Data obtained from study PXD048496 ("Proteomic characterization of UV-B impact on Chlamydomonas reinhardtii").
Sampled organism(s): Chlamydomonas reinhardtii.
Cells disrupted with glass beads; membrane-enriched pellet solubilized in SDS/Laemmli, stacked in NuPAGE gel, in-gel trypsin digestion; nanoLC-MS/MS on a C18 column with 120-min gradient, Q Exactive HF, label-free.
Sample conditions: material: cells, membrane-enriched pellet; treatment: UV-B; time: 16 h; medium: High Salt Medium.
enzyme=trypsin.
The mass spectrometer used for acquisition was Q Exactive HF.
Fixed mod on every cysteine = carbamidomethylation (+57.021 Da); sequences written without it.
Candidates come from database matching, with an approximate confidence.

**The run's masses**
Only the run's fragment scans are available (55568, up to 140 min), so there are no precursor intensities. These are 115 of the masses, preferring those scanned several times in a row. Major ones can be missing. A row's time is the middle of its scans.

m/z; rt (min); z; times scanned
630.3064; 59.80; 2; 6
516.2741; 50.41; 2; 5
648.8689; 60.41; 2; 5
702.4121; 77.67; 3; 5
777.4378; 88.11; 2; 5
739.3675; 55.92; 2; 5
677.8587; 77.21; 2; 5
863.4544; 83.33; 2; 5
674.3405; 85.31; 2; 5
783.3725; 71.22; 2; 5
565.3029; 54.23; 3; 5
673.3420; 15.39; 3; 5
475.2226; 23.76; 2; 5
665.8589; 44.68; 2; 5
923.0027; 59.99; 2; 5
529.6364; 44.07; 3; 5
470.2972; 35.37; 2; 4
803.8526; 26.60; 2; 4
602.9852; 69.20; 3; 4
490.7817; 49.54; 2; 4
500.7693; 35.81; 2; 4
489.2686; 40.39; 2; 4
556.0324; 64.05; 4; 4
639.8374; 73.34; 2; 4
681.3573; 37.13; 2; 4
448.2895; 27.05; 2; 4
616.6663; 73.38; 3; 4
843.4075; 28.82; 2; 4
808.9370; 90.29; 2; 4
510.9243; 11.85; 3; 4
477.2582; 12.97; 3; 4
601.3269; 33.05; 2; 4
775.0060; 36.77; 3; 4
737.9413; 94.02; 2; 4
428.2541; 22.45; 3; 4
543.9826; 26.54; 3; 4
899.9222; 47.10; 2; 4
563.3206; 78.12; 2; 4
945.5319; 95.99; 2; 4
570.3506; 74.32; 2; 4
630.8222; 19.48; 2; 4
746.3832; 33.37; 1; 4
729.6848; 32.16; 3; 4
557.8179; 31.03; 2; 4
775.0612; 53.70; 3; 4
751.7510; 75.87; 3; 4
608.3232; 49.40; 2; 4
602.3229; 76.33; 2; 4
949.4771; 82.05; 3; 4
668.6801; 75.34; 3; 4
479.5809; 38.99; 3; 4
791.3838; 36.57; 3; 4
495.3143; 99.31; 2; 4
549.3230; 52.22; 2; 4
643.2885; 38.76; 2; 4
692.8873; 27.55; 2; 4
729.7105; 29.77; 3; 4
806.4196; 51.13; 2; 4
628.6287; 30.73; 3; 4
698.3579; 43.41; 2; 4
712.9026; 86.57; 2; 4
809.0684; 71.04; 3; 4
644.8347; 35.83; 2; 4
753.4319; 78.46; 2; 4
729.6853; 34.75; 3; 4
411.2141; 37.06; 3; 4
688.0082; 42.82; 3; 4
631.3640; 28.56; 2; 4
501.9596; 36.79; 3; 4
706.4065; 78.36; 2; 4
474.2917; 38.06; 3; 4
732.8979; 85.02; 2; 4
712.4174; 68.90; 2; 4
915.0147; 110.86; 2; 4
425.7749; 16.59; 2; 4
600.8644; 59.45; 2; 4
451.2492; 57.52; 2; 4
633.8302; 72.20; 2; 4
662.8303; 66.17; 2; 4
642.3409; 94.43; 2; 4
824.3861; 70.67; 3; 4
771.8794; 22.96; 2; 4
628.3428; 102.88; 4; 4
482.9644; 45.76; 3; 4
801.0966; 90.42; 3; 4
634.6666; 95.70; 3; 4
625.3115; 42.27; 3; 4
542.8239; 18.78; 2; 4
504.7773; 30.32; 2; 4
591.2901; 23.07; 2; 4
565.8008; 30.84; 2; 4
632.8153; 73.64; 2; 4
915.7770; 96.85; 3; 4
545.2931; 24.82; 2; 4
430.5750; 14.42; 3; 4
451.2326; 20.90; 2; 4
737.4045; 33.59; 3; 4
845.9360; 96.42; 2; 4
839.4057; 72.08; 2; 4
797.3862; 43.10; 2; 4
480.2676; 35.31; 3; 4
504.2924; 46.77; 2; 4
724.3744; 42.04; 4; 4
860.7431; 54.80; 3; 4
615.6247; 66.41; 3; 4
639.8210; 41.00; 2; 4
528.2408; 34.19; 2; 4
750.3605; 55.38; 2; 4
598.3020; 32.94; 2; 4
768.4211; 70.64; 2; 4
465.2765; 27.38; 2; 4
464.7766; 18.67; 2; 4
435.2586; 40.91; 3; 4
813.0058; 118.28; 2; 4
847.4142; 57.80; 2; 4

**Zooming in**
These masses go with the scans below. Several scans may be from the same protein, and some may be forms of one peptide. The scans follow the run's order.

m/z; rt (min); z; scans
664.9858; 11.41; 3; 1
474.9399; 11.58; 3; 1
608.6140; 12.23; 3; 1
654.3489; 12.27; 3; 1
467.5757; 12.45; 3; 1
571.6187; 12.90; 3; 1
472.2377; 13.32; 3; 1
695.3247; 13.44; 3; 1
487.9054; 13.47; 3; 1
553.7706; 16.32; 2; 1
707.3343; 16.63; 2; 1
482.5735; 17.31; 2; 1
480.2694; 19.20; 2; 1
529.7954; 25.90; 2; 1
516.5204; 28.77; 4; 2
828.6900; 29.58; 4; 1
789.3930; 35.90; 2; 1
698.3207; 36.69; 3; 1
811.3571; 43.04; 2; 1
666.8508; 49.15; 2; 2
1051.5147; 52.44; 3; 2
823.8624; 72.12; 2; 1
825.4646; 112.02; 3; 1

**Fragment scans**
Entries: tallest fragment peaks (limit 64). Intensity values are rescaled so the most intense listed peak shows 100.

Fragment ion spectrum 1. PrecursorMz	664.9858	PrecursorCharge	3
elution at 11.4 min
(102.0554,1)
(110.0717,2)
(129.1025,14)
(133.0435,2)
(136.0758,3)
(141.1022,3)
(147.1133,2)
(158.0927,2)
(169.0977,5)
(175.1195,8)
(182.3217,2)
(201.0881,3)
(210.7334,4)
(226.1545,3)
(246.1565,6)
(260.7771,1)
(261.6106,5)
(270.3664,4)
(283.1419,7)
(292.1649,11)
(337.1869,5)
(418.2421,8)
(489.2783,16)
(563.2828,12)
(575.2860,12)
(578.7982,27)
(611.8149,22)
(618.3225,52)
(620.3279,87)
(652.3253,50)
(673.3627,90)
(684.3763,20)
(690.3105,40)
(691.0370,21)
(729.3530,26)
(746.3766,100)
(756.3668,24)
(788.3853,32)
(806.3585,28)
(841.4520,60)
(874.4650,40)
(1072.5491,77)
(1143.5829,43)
Peptide candidates:
#1 [-17.0265]-QAYKTDPANM[+15.9949]KQEAATAR, very high
Identified fragments: 102.06 [E immonium], 136.08 [Y immonium], 158.09 [y1-NH3+], 175.12 [y1+], 246.16 [y2+], 283.14 [internal PAN], 418.24 [y4+], 489.28 [y5+], 575.29 [b5+], 618.32 [y6+], 620.33 [y12-CH4SO++], 652.33 [y12++], 690.31 [b6+], 729.35 [y7-NH3+], 746.38 [y7+]

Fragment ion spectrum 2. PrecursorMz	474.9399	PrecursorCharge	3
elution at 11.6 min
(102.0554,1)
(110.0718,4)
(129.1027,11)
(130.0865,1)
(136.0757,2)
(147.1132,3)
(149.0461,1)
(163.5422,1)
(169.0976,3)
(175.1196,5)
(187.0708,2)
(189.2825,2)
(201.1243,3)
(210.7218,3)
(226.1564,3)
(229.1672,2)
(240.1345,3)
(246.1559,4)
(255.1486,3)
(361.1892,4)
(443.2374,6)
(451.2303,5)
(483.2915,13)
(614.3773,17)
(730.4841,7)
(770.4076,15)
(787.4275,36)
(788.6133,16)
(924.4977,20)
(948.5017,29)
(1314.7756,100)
Peptide candidates:
#1 KKLEHGEELLAR, high
Identified fragments: 102.06 [E immonium], 110.07 [H immonium], 129.10 [b2++], 175.12 [y1+], 246.16 [y2+], 770.41 [y7-NH3+], 787.43 [y7+], 924.50 [y8+]

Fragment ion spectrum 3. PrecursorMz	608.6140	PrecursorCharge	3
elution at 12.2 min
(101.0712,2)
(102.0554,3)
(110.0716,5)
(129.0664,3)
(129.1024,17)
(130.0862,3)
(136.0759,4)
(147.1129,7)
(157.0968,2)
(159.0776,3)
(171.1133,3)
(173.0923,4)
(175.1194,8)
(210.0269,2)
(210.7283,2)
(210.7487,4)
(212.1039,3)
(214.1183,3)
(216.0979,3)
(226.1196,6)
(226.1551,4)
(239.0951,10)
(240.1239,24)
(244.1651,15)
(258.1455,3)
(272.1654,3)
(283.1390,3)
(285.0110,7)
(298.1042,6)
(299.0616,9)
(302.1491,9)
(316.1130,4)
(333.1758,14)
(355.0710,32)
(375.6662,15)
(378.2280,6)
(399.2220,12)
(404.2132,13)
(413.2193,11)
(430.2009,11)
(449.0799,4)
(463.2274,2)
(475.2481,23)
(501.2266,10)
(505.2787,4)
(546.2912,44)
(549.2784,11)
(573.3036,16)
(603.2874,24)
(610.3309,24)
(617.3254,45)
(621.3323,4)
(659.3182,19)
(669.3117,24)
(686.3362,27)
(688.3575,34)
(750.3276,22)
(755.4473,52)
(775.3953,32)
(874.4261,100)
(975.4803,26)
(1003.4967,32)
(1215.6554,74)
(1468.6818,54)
Peptide candidates:
#1 KQM[+15.9949]AQM[+15.9949]AEDAAAAAAGEK, very high
Identified fragments: 101.07 [Q immonium], 102.06 [E immonium], 129.10 [y1-H2O+], 130.09 [y1-NH3+], 147.11 [y1+], 214.12 [internal AAA], 258.15 [y2-H2O+], 298.10 [internal AED-H2O], 302.15 [b5++], 316.11 [internal AED], 333.18 [y3+], 375.67 [b6++], 404.21 [y4+], 475.25 [y5+], 546.29 [y6+], 603.29 [b5+], 617.33 [y7+], 688.36 [y8+], 750.33 [b6+], 874.43 [y10+]

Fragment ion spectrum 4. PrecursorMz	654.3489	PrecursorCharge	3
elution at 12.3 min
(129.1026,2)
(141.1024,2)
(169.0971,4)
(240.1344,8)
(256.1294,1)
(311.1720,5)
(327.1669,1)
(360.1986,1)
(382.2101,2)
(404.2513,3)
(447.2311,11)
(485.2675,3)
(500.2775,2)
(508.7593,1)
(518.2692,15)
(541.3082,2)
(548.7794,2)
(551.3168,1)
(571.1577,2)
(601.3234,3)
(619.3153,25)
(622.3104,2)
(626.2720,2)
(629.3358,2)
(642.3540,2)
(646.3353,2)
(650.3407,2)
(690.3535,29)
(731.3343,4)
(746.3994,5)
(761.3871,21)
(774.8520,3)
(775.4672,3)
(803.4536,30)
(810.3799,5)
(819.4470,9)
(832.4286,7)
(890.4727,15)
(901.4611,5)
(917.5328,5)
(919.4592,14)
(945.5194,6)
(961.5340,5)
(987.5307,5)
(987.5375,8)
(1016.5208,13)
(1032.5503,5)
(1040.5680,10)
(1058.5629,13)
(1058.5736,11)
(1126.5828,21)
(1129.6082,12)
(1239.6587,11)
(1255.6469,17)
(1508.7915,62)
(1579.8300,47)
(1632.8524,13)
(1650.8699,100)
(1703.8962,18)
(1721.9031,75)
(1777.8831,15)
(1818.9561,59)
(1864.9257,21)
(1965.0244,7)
Peptide candidates:
#1 AAPAAAPRPAAPSAAATASAGGR, very high
Identified fragments: 141.10 [internal AP-CO], 169.10 [internal AP], 240.13 [b3+], 256.13 [internal APS], 311.17 [b4+], 327.17 [internal AAPS], 360.20 [y4+], 382.21 [b5+], 447.23 [y5+], 508.76 [y12++], 518.27 [y6+], 619.32 [y7+], 690.35 [y8+], 761.39 [y9+], 803.45 [b9+], 832.43 [y10+], 917.53 [a11+], 919.46 [y11+], 945.52 [b11+], 1016.52 [y12+], 1129.61 [b13+], 1255.65 [y15+], 1508.79 [y17+], 1579.83 [y18+], 1632.85 [y19-H2O+], 1650.87 [y19+], 1703.90 [y20-H2O+], 1721.90 [y20+], 1818.96 [y21+]

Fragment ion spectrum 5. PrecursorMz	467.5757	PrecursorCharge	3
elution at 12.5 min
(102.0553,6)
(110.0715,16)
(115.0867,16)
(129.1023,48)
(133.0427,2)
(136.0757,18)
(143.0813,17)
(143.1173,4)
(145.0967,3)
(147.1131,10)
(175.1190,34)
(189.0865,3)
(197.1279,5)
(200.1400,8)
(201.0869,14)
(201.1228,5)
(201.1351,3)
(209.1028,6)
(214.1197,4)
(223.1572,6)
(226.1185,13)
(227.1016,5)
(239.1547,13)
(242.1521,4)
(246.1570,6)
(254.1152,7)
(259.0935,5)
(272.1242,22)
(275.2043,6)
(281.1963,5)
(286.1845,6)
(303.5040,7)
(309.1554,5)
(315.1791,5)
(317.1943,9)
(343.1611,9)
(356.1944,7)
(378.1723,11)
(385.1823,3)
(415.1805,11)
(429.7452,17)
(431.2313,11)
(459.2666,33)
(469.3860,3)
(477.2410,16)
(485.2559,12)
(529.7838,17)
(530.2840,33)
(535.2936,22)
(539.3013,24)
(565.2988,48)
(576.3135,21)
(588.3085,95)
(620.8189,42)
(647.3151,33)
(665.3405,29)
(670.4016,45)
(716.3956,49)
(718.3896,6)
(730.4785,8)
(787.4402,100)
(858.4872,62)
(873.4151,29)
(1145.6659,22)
Peptide candidates:
#1 AAEAAEAAKEAAAAR, very high
Identified fragments: 102.06 [E immonium], 115.09 [a2+], 143.08 [b2+], 175.12 [y1+], 200.14 [internal AK], 201.09 [internal AE], 214.12 [internal AAA], 246.16 [y2+], 254.12 [b3-H2O+], 272.12 [b3+], 317.19 [y3+], 343.16 [b4+], 429.75 [y9++], 459.27 [y5+], 485.26 [y10-H2O++], 529.78 [y11++], 565.30 [y12++], 588.31 [y6+], 620.82 [y13-H2O++], 665.34 [y14++], 716.40 [y7+], 787.44 [y8+], 858.49 [y9+]

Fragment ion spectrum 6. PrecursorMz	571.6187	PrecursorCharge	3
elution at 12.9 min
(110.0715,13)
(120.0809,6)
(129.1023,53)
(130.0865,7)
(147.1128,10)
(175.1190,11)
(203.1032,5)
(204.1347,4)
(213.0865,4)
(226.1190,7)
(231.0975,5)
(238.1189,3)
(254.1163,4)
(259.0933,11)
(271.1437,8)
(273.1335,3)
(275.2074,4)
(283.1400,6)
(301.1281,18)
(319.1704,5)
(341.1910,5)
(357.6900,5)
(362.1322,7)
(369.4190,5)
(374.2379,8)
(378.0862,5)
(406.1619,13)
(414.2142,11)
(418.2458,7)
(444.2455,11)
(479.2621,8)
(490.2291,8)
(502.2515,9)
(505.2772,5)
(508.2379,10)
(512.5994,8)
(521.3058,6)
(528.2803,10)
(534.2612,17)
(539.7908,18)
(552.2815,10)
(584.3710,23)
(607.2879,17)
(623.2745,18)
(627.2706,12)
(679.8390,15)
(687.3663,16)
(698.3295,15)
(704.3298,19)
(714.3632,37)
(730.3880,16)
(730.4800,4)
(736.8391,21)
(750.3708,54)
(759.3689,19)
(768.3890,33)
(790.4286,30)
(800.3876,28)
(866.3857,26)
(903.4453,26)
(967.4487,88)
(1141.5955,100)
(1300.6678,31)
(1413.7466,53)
Peptide candidates:
#1 IKEEFVTDKDDM[+15.9949]VK, very high
Identified fragments: 120.08 [F immonium], 129.10 [y1-H2O+], 130.09 [y1-NH3+], 147.11 [y1+], 406.16 [internal EEF], 444.25 [y4-CH4SO+], 490.23 [y4-H2O+], 508.24 [y4+], 607.29 [y10++], 623.27 [y5+], 687.37 [y6-CH4SO+], 800.39 [y13++], 866.39 [y7+], 903.45 [y8-CH4SO+], 967.45 [y8+]

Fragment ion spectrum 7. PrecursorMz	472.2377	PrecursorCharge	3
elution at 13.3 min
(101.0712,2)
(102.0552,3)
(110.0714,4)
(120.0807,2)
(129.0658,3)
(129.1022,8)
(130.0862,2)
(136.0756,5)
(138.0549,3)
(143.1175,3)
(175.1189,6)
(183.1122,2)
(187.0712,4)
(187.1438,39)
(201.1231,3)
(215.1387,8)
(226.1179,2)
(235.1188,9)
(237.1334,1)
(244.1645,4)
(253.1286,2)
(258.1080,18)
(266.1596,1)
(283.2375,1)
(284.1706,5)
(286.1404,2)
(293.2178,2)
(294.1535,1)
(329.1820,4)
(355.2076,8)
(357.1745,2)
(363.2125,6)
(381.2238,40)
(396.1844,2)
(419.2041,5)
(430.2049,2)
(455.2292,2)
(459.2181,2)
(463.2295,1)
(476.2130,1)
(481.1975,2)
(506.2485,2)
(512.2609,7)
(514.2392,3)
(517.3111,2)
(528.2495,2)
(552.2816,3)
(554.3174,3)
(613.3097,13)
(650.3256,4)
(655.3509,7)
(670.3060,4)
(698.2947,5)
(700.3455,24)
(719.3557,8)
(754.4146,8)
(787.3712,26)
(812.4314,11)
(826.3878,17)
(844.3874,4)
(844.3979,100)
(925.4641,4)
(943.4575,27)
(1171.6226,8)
Peptide candidates:
#1 TIAGEVGSSTMPHK, very high
Identified fragments: 101.07 [internal AG-CO], 102.06 [E immonium], 110.07 [H immonium], 129.07 [internal AG], 129.10 [y1-H2O+], 130.09 [y1-NH3+], 187.07 [internal GE], 187.14 [a2+], 215.14 [b2+], 235.12 [internal PH], 258.11 [internal AGE], 266.16 [y2-H2O+], 284.17 [y2+], 286.14 [internal GEV], 357.17 [internal AGEV], 363.21 [y3-H2O+], 381.22 [y3+], 463.23 [y9-H2O++], 512.26 [y4+], 528.25 [y10-NH3++], 613.31 [y5+], 700.35 [y6+], 787.37 [y7+], 826.39 [y8-H2O+], 844.40 [y8+], 925.46 [y9-H2O+], 943.46 [y9+]

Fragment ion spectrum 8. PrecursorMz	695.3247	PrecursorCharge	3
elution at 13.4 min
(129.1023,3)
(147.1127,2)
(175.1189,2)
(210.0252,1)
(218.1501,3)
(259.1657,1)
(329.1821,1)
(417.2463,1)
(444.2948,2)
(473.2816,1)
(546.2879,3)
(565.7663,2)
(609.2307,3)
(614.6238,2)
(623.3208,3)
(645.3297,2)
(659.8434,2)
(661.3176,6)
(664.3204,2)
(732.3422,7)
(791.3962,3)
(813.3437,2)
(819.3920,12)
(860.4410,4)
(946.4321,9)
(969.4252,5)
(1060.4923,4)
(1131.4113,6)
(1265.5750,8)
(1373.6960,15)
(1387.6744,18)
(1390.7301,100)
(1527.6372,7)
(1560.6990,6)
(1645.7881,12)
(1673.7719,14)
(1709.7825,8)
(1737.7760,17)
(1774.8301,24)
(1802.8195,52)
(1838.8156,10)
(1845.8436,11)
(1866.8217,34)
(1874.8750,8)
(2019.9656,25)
Peptide candidates:
#1 IEEDTDRDRYM[+15.9949]SPLEAK, high
Identified fragments: 129.10 [y1-H2O+], 147.11 [y1+], 218.15 [y2+], 329.18 [y3-H2O+], 791.40 [y7+], 969.43 [b16++], 1527.64 [b12+], 1560.70 [b13-CH4SO+], 1673.77 [b14-CH4SO+], 1709.78 [a14+], 1737.78 [b14+], 1802.82 [b15-CH4SO+], 1838.82 [a15+], 1866.82 [b15+]

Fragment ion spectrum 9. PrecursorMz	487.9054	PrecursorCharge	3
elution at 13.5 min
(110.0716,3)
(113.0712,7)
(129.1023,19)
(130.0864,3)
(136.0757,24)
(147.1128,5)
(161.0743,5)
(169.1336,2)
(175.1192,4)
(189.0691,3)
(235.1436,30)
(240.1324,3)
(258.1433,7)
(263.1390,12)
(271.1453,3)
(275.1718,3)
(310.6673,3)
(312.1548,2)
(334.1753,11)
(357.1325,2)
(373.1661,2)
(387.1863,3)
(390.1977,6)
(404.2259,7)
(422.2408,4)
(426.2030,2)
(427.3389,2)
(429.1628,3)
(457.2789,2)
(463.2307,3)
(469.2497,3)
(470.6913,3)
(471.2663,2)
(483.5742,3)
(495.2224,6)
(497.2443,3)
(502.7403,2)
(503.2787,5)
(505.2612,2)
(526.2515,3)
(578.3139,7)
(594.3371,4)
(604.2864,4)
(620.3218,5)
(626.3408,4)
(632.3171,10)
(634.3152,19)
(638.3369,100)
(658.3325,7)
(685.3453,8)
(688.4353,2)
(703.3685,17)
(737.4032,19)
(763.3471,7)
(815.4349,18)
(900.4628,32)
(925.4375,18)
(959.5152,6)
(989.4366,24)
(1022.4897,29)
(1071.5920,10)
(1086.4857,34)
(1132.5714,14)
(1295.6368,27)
Peptide candidates:
#1 YVLPSEDHM[+15.9949]VQK, very high
Identified fragments: 110.07 [H immonium], 129.10 [y1-H2O+], 130.09 [y1-NH3+], 136.08 [Y immonium], 147.11 [y1+], 235.14 [a2+], 258.14 [y2-NH3+], 263.14 [b2+], 275.17 [y2+], 387.19 [y6++], 429.16 [internal PSED], 457.28 [y4-CH4SO+], 495.22 [y8++], 594.34 [y5-CH4SO+], 658.33 [y5+], 925.44 [y8-CH4SO+], 989.44 [y8+], 1022.49 [y9-CH4SO+], 1086.49 [y9+]

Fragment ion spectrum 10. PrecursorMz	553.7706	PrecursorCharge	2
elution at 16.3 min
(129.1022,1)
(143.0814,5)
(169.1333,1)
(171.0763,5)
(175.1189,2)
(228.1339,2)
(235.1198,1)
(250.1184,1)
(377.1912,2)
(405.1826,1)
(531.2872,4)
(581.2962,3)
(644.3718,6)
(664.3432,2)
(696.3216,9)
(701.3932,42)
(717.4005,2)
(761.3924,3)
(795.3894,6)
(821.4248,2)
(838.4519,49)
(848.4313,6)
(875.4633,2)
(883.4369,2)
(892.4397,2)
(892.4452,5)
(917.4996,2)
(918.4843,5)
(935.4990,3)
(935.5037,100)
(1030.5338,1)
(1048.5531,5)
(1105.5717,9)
Peptide candidates:
#1 VDPVDGVYDK, high
Identified fragments: 129.10 [y1-H2O+], 581.30 [y5+], 664.34 [b7-H2O+], 696.32 [y6+], 795.39 [y7+], 892.44 [y8+]

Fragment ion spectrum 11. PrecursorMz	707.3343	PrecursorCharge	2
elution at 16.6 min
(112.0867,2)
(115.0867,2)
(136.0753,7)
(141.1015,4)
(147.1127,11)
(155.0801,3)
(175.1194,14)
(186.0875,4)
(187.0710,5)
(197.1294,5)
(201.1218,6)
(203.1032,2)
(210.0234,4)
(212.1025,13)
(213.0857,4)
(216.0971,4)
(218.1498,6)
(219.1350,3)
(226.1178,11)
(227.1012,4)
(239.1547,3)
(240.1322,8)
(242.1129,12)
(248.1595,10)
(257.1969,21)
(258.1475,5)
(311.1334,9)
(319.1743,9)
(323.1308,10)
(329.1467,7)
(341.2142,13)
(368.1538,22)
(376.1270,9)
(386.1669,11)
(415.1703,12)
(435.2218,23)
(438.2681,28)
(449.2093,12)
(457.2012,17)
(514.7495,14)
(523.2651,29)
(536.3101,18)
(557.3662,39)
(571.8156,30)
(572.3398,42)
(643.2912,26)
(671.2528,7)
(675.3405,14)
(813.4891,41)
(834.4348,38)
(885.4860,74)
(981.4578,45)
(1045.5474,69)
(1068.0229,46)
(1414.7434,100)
Peptide candidates:
#1 [-17.0265]-QAADPNFDPEKAK, high
Identified fragments: 147.11 [y1+], 155.08 [a2+], 201.12 [y2-NH3+], 218.15 [y2+], 226.12 [a3+], 523.27 [y9++], 572.34 [y5+], 834.43 [y7+]

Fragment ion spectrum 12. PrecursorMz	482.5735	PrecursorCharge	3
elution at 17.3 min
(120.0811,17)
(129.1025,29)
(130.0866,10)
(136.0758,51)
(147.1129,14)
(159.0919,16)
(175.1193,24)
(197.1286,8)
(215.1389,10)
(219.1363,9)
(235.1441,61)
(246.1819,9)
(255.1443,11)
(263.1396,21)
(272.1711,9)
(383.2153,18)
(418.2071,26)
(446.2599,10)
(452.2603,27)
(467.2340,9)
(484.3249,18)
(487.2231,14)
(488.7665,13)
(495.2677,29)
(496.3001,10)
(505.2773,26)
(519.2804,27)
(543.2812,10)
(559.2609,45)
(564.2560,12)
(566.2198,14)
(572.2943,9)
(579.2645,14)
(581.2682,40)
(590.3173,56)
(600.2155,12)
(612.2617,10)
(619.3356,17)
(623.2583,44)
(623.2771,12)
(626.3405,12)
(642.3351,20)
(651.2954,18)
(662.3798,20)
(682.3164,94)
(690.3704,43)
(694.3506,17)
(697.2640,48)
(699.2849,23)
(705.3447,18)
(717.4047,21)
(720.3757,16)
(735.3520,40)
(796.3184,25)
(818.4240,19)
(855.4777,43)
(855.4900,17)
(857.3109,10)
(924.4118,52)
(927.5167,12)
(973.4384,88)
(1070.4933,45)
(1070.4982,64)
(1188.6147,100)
Compared with scan 9, this peptide measures about 16.00 Da lighter. Recurring here: that scan's b2+ and y1+. Shifted by that mass, divided by the ion's charge: that scan's y5+ to 642.34, y8+ to 973.44, y8++ to 487.22, y9+ to 1070.49.
Peptide candidates:
#1 YVLPSEDHMVQK, very high
Identified fragments: 129.10 [y1-H2O+], 130.09 [y1-NH3+], 136.08 [Y immonium], 147.11 [y1+], 235.14 [a2+], 263.14 [b2+], 487.22 [y8++], 505.28 [y4+], 566.22 [internal PSEDH], 642.34 [y5+], 697.26 [internal PSEDHM], 973.44 [y8+], 1070.49 [y9+]

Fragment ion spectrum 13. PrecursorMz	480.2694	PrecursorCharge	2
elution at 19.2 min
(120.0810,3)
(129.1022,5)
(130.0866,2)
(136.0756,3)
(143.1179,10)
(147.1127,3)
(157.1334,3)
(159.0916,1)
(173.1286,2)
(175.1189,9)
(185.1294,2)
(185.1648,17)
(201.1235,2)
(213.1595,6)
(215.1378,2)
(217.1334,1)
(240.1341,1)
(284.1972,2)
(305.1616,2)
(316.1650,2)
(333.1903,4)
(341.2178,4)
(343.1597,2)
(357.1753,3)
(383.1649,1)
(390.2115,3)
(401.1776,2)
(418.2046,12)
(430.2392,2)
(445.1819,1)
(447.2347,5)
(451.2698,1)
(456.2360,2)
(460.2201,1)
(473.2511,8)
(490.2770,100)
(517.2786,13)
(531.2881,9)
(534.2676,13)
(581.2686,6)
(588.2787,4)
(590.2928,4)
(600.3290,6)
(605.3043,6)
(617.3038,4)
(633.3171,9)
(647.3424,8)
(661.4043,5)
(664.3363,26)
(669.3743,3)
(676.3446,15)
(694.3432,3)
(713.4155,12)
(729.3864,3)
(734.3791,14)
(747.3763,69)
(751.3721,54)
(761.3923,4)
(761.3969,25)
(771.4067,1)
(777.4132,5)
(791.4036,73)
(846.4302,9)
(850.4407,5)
Peptide candidates:
#1 LVAADPAFR, very high
Identified fragments: 120.08 [F immonium], 175.12 [y1+], 185.16 [a2+], 213.16 [b2+], 284.20 [b3+], 305.16 [y2-NH3+], 316.17 [internal PAF], 357.18 [internal VAAD], 473.25 [y4-NH3+], 490.28 [y4+], 588.28 [y5-NH3+], 605.30 [y5+], 676.34 [y6+], 747.38 [y7+]

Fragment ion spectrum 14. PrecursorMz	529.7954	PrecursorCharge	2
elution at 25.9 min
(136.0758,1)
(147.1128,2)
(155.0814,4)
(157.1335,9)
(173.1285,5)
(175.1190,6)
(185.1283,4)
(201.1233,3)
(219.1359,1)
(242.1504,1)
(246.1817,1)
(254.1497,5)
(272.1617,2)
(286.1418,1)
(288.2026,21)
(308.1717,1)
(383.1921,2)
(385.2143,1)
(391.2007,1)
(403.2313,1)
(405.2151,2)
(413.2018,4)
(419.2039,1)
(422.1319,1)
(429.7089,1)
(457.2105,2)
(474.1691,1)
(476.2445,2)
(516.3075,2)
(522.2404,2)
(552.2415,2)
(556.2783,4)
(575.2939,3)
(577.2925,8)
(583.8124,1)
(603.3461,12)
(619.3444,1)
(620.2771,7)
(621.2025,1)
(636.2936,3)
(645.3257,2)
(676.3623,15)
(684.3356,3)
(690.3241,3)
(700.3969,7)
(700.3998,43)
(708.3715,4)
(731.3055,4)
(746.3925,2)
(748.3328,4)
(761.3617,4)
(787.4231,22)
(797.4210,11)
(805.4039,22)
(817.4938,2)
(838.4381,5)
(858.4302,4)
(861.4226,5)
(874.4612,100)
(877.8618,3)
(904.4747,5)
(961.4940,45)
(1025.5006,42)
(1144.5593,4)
Peptide candidates:
#1 ALSSPSLDIR, very high
Identified fragments: 157.13 [a2+], 173.13 [internal LS-CO], 175.12 [y1+], 185.13 [b2+], 201.12 [internal LS], 254.15 [b3-H2O+], 272.16 [b3+], 288.20 [y2+], 385.21 [y3-H2O+], 403.23 [y3+], 413.20 [internal PSLD], 516.31 [y4+], 603.35 [y5+], 700.40 [y6+], 787.42 [y7+], 874.46 [y8+]

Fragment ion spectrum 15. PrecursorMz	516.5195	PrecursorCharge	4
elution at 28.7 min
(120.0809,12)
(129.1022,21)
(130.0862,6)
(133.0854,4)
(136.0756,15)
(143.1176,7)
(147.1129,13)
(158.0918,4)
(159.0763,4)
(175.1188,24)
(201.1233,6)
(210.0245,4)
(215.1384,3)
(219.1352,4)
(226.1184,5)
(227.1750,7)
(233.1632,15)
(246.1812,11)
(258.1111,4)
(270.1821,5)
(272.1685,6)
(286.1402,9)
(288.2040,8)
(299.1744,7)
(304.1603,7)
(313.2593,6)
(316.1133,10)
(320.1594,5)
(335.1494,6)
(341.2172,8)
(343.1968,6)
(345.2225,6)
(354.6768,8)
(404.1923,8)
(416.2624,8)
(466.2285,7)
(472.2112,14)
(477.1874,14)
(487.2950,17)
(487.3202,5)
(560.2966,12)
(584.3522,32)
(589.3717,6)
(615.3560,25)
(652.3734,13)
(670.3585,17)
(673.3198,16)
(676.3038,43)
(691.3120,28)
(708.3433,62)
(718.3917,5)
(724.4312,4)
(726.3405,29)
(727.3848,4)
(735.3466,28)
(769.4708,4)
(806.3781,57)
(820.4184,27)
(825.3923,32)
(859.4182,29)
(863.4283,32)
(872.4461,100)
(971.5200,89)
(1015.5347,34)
Peptide candidates:
#1 VATHNANVDAVVGYYKDVK, high
Identified fragments: 129.10 [y1-H2O+], 130.09 [y1-NH3+], 136.08 [Y immonium], 143.12 [a2+], 147.11 [y1+], 246.18 [y2+], 270.18 [internal AVV], 286.14 [internal VDA], 320.16 [internal VGY], 343.20 [y3-H2O+], 354.68 [b7++], 652.37 [y5+], 691.31 [b7-NH3+], 708.34 [b7+], 872.45 [y7+], 971.52 [y8+]
Apparently also in the isolation window: GTTKPFSTLQAAVAR, charge 3, m/z 516.62; its peaks: 159.08 [b2+], 175.12 [y1+], 345.22 [y3+], 416.26 [y4+], 615.36 [y6+], 820.42 [b8+]

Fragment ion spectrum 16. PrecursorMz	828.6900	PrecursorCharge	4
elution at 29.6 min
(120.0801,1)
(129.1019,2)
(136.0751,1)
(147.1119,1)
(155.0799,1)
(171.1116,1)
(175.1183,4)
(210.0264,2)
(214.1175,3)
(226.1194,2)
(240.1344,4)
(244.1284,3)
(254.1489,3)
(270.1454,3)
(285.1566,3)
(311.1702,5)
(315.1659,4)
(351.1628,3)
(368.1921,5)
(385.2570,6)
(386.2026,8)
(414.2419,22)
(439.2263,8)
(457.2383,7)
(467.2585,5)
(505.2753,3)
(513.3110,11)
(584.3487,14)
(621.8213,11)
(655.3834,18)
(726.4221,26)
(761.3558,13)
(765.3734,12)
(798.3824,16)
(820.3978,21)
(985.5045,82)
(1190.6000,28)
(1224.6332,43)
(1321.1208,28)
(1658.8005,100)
Peptide candidates:
#1 TAAAAAVGSGAAAKPAPAGITPGVEPAAGSDAAAVPAAR, high
Identified fragments: 155.08 [b2-H2O+], 171.11 [internal AV], 175.12 [y1+], 214.12 [internal AAA], 226.12 [b3-H2O+], 240.13 [internal APA], 244.13 [b3+], 254.15 [internal PGV], 285.16 [internal AAAA], 315.17 [b4+], 368.19 [b5-H2O+], 386.20 [b5+], 414.24 [y4+], 439.23 [b6-H2O+], 457.24 [b6+], 513.31 [y5+], 584.35 [y6+], 655.38 [y7+], 726.42 [y8+], 985.50 [y11+], 1224.63 [y14+]

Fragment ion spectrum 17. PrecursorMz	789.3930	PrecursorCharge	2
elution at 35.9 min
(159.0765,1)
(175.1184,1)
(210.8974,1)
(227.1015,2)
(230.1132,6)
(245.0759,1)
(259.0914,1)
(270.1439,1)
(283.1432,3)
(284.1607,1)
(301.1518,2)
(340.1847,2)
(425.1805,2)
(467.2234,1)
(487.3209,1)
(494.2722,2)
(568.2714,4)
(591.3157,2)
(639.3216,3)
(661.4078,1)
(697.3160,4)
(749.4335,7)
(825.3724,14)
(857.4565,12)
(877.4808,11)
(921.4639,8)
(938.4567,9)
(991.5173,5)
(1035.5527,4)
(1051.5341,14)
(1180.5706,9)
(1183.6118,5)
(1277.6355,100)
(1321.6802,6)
Peptide candidates:
#1 TGAAPELLQETYER, very high
Identified fragments: 159.08 [b2+], 175.12 [y1+], 227.10 [internal PE], 230.11 [b3+], 283.14 [b4-H2O+], 301.15 [b4+], 340.18 [internal PEL], 467.22 [y3+], 568.27 [y4+], 639.32 [y10++], 697.32 [y5+], 825.37 [y6+], 938.46 [y7+], 1051.53 [y8+], 1180.57 [y9+], 1277.64 [y10+]

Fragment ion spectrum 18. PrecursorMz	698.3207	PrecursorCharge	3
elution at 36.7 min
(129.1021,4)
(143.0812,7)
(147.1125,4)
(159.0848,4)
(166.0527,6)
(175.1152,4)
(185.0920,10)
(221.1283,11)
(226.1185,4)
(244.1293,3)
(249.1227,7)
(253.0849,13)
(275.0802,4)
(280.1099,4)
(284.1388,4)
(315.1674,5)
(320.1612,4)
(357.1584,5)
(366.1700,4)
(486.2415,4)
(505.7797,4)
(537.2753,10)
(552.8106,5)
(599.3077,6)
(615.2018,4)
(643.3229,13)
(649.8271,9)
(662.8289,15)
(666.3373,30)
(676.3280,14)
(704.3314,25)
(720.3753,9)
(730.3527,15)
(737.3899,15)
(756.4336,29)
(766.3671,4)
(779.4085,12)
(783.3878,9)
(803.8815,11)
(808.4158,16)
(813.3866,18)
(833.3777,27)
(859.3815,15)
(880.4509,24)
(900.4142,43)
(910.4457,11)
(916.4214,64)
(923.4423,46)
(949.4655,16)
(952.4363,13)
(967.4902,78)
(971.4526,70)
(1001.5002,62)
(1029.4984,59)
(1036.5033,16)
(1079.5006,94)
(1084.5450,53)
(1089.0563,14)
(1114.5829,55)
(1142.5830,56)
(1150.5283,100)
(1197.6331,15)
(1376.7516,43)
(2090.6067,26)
Peptide candidates:
#1 AAANCFCTLLASHSDNNVK, very high
Identified fragments: 129.10 [y1-H2O+], 143.08 [b2+], 147.11 [y1+], 599.31 [y11++], 649.83 [y12++], 676.33 [y6+], 813.39 [y7+], 900.41 [y8+], 971.45 [y9+], 1084.55 [y10+], 1197.63 [y11+]

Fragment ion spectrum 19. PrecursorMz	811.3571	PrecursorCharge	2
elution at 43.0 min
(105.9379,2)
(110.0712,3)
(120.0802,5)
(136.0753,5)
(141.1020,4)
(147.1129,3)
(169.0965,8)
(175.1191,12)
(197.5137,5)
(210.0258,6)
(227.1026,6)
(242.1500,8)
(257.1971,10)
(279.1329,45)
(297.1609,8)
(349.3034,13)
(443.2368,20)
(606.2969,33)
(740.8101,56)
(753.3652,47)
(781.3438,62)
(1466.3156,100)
Peptide candidates: no peptide assigned

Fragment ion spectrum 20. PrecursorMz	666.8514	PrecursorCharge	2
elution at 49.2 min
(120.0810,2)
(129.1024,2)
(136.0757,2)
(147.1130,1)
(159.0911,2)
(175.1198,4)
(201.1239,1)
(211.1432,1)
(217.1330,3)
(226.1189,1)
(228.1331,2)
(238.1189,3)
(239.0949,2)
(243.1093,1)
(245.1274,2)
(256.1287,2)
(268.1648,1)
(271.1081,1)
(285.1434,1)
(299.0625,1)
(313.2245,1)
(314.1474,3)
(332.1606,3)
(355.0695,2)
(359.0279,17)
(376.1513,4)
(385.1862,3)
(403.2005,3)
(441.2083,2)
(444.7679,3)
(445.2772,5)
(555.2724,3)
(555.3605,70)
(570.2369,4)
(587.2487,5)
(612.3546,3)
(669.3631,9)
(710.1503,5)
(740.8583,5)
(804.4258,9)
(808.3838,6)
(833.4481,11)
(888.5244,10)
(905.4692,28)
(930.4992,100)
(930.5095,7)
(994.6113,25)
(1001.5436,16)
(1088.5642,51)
Peptide candidates:
#1 FPSAPYDPVALR, very high
Identified fragments: 120.08 [F immonium], 136.08 [Y immonium], 175.12 [y1+], 217.13 [a2+], 238.12 [internal PSA-H2O], 245.13 [b2+], 256.13 [internal PSA], 268.16 [internal PVA], 314.15 [b3-H2O+], 332.16 [b3+], 376.15 [internal PYD], 385.19 [b4-H2O+], 403.20 [b4+], 555.36 [y5+], 833.45 [y7+], 930.51 [y8+], 1001.54 [y9+], 1088.56 [y10+]

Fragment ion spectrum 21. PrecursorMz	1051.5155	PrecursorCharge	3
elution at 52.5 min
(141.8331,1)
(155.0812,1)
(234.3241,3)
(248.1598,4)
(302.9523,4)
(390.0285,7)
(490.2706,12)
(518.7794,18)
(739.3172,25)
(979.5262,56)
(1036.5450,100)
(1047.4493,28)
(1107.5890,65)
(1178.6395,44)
Peptide candidates:
#1 AAPGFTDVM[+15.9949]GEGGEVQGLELAAGPGGGHVVQTK, low
Identified fragments: 155.08 [internal PG], 248.16 [y2+], 490.27 [y10++], 518.78 [y11++], 979.53 [y10+], 1036.55 [y11+], 1107.59 [y12+], 1178.64 [y13+]

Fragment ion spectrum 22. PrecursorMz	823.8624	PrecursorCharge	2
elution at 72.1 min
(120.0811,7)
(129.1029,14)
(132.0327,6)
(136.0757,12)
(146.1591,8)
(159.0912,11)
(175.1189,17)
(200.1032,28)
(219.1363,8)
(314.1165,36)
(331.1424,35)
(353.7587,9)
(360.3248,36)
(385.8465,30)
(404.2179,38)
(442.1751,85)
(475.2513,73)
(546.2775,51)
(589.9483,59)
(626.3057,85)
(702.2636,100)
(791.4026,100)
Peptide candidates:
#1 [-17.0265]-QMAQMAEDAAAAAAGEK, high
Identified fragments: 129.10 [y1-H2O+], 200.10 [internal AAG], 314.12 [b3+], 331.14 [internal MAQ], 404.22 [y4+], 442.18 [b4+], 475.25 [y5+]

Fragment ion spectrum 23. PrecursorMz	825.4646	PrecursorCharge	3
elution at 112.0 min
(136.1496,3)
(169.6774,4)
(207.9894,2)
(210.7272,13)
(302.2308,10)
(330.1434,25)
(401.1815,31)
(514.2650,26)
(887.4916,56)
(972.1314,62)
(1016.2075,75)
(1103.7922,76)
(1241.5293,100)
Peptide candidates:
#1 [-17.0265]-QFAAIVNPPQAAILAVGASTPTVVR, low
Identified fragments: 330.14 [b3+], 401.18 [b4+], 514.27 [b5+], 887.49 [y9+]

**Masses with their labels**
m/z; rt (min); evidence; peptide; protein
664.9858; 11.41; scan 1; [-17.0265]-QAYKTDPANM[+15.9949]KQEAATAR; Uncharacterized protein (A8JEG6)
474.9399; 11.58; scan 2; KKLEHGEELLAR; NADH dehydrogenase [ubiquinone] 1 beta subcomplex subunit 9 (Q6UKY8)
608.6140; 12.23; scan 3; KQM[+15.9949]AQM[+15.9949]AEDAAAAAAGEK; Uncharacterized protein (A0A2K3DCJ3)
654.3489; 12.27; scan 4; AAPAAAPRPAAPSAAATASAGGR; Acetyltransferase component of pyruvate dehydrogenase complex (A0A2K3DCF4)
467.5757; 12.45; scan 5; AAEAAEAAKEAAAAR; Uncharacterized protein (A0A2K3E781)
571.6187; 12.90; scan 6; IKEEFVTDKDDM[+15.9949]VK; ATP-dependent Clp protease proteolytic subunit (A8IJ60)
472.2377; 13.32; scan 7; TIAGEVGSSTMPHK; Adenylosuccinate lyase (A0A2K3CZ88)
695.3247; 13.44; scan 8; IEEDTDRDRYM[+15.9949]SPLEAK; ATP-dependent Clp protease proteolytic subunit (A8IJ60)
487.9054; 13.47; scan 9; YVLPSEDHM[+15.9949]VQK; Coatomer subunit beta (A0A2K3DTG4)
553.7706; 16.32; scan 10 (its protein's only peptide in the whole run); VDPVDGVYDK; V-ATPase proteolipid subunit C-like domain-containing protein (A8J588) (rests on one peptide)
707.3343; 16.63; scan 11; [-17.0265]-QAADPNFDPEKAK; RRM domain-containing protein (A0A2K3D6H8)
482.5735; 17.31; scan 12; YVLPSEDHMVQK; Coatomer subunit beta (A0A2K3DTG4)
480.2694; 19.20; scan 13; LVAADPAFR; FAD-dependent oxidoreductase domain-containing protein 1 (A0A2K3DL07)
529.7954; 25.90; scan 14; ALSSPSLDIR; Coatomer subunit beta (A0A2K3DTG4)
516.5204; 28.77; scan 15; VATHNANVDAVVGYYKDVK; adenylate kinase (A8JDN2)
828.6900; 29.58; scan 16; TAAAAAVGSGAAAKPAPAGITPGVEPAAGSDAAAVPAAR; Protein kinase domain-containing protein (A0A2K3E5X3)
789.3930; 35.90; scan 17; TGAAPELLQETYER; RRM domain-containing protein (A0A2K3D6H8)
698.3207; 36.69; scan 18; AAANCFCTLLASHSDNNVK; Coatomer subunit beta (A0A2K3DTG4)
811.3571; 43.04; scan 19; unlabelled; -
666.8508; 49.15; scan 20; FPSAPYDPVALR; Asparagine synthetase [glutamine-hydrolyzing] (A8JG07)
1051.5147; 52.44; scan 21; AAPGFTDVM[+15.9949]GEGGEVQGLELAAGPGGGHVVQTK (uncertain); FAD-dependent oxidoreductase domain-containing protein 1 (A0A2K3DL07), if the peptide is right
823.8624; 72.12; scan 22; [-17.0265]-QMAQMAEDAAAAAAGEK; Uncharacterized protein (A0A2K3DCJ3)
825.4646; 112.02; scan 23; [-17.0265]-QFAAIVNPPQAAILAVGASTPTVVR (uncertain); Acetyltransferase component of pyruvate dehydrogenase complex (A0A2K3DCF4), if the peptide is right

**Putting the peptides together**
- Scans 3 and 22: 2 peptides of Uncharacterized protein (CHLRE_09g405050v5, A0A2K3DCJ3). These scans cover residues 214-231 of its 269 residues.
- Scans 6 and 8: 2 peptides of ATP-dependent Clp protease proteolytic subunit (CHLRE_12g500950v5, A8IJ60). These scans cover residues 211-227 and 255-268 of its 345 residues.
- Scans 9, 12, 14 and 18: 3 peptides of Coatomer subunit beta (CHLRE_04g217921v5, A0A2K3DTG4). These scans cover residues 63-74, 280-298 and 326-335 of its 966 residues.
- Scans 11 and 17: 2 peptides of RRM domain-containing protein (CHLRE_12g546700v5, A0A2K3D6H8). These scans cover residues 390-403 and 621-633 of its 969 residues.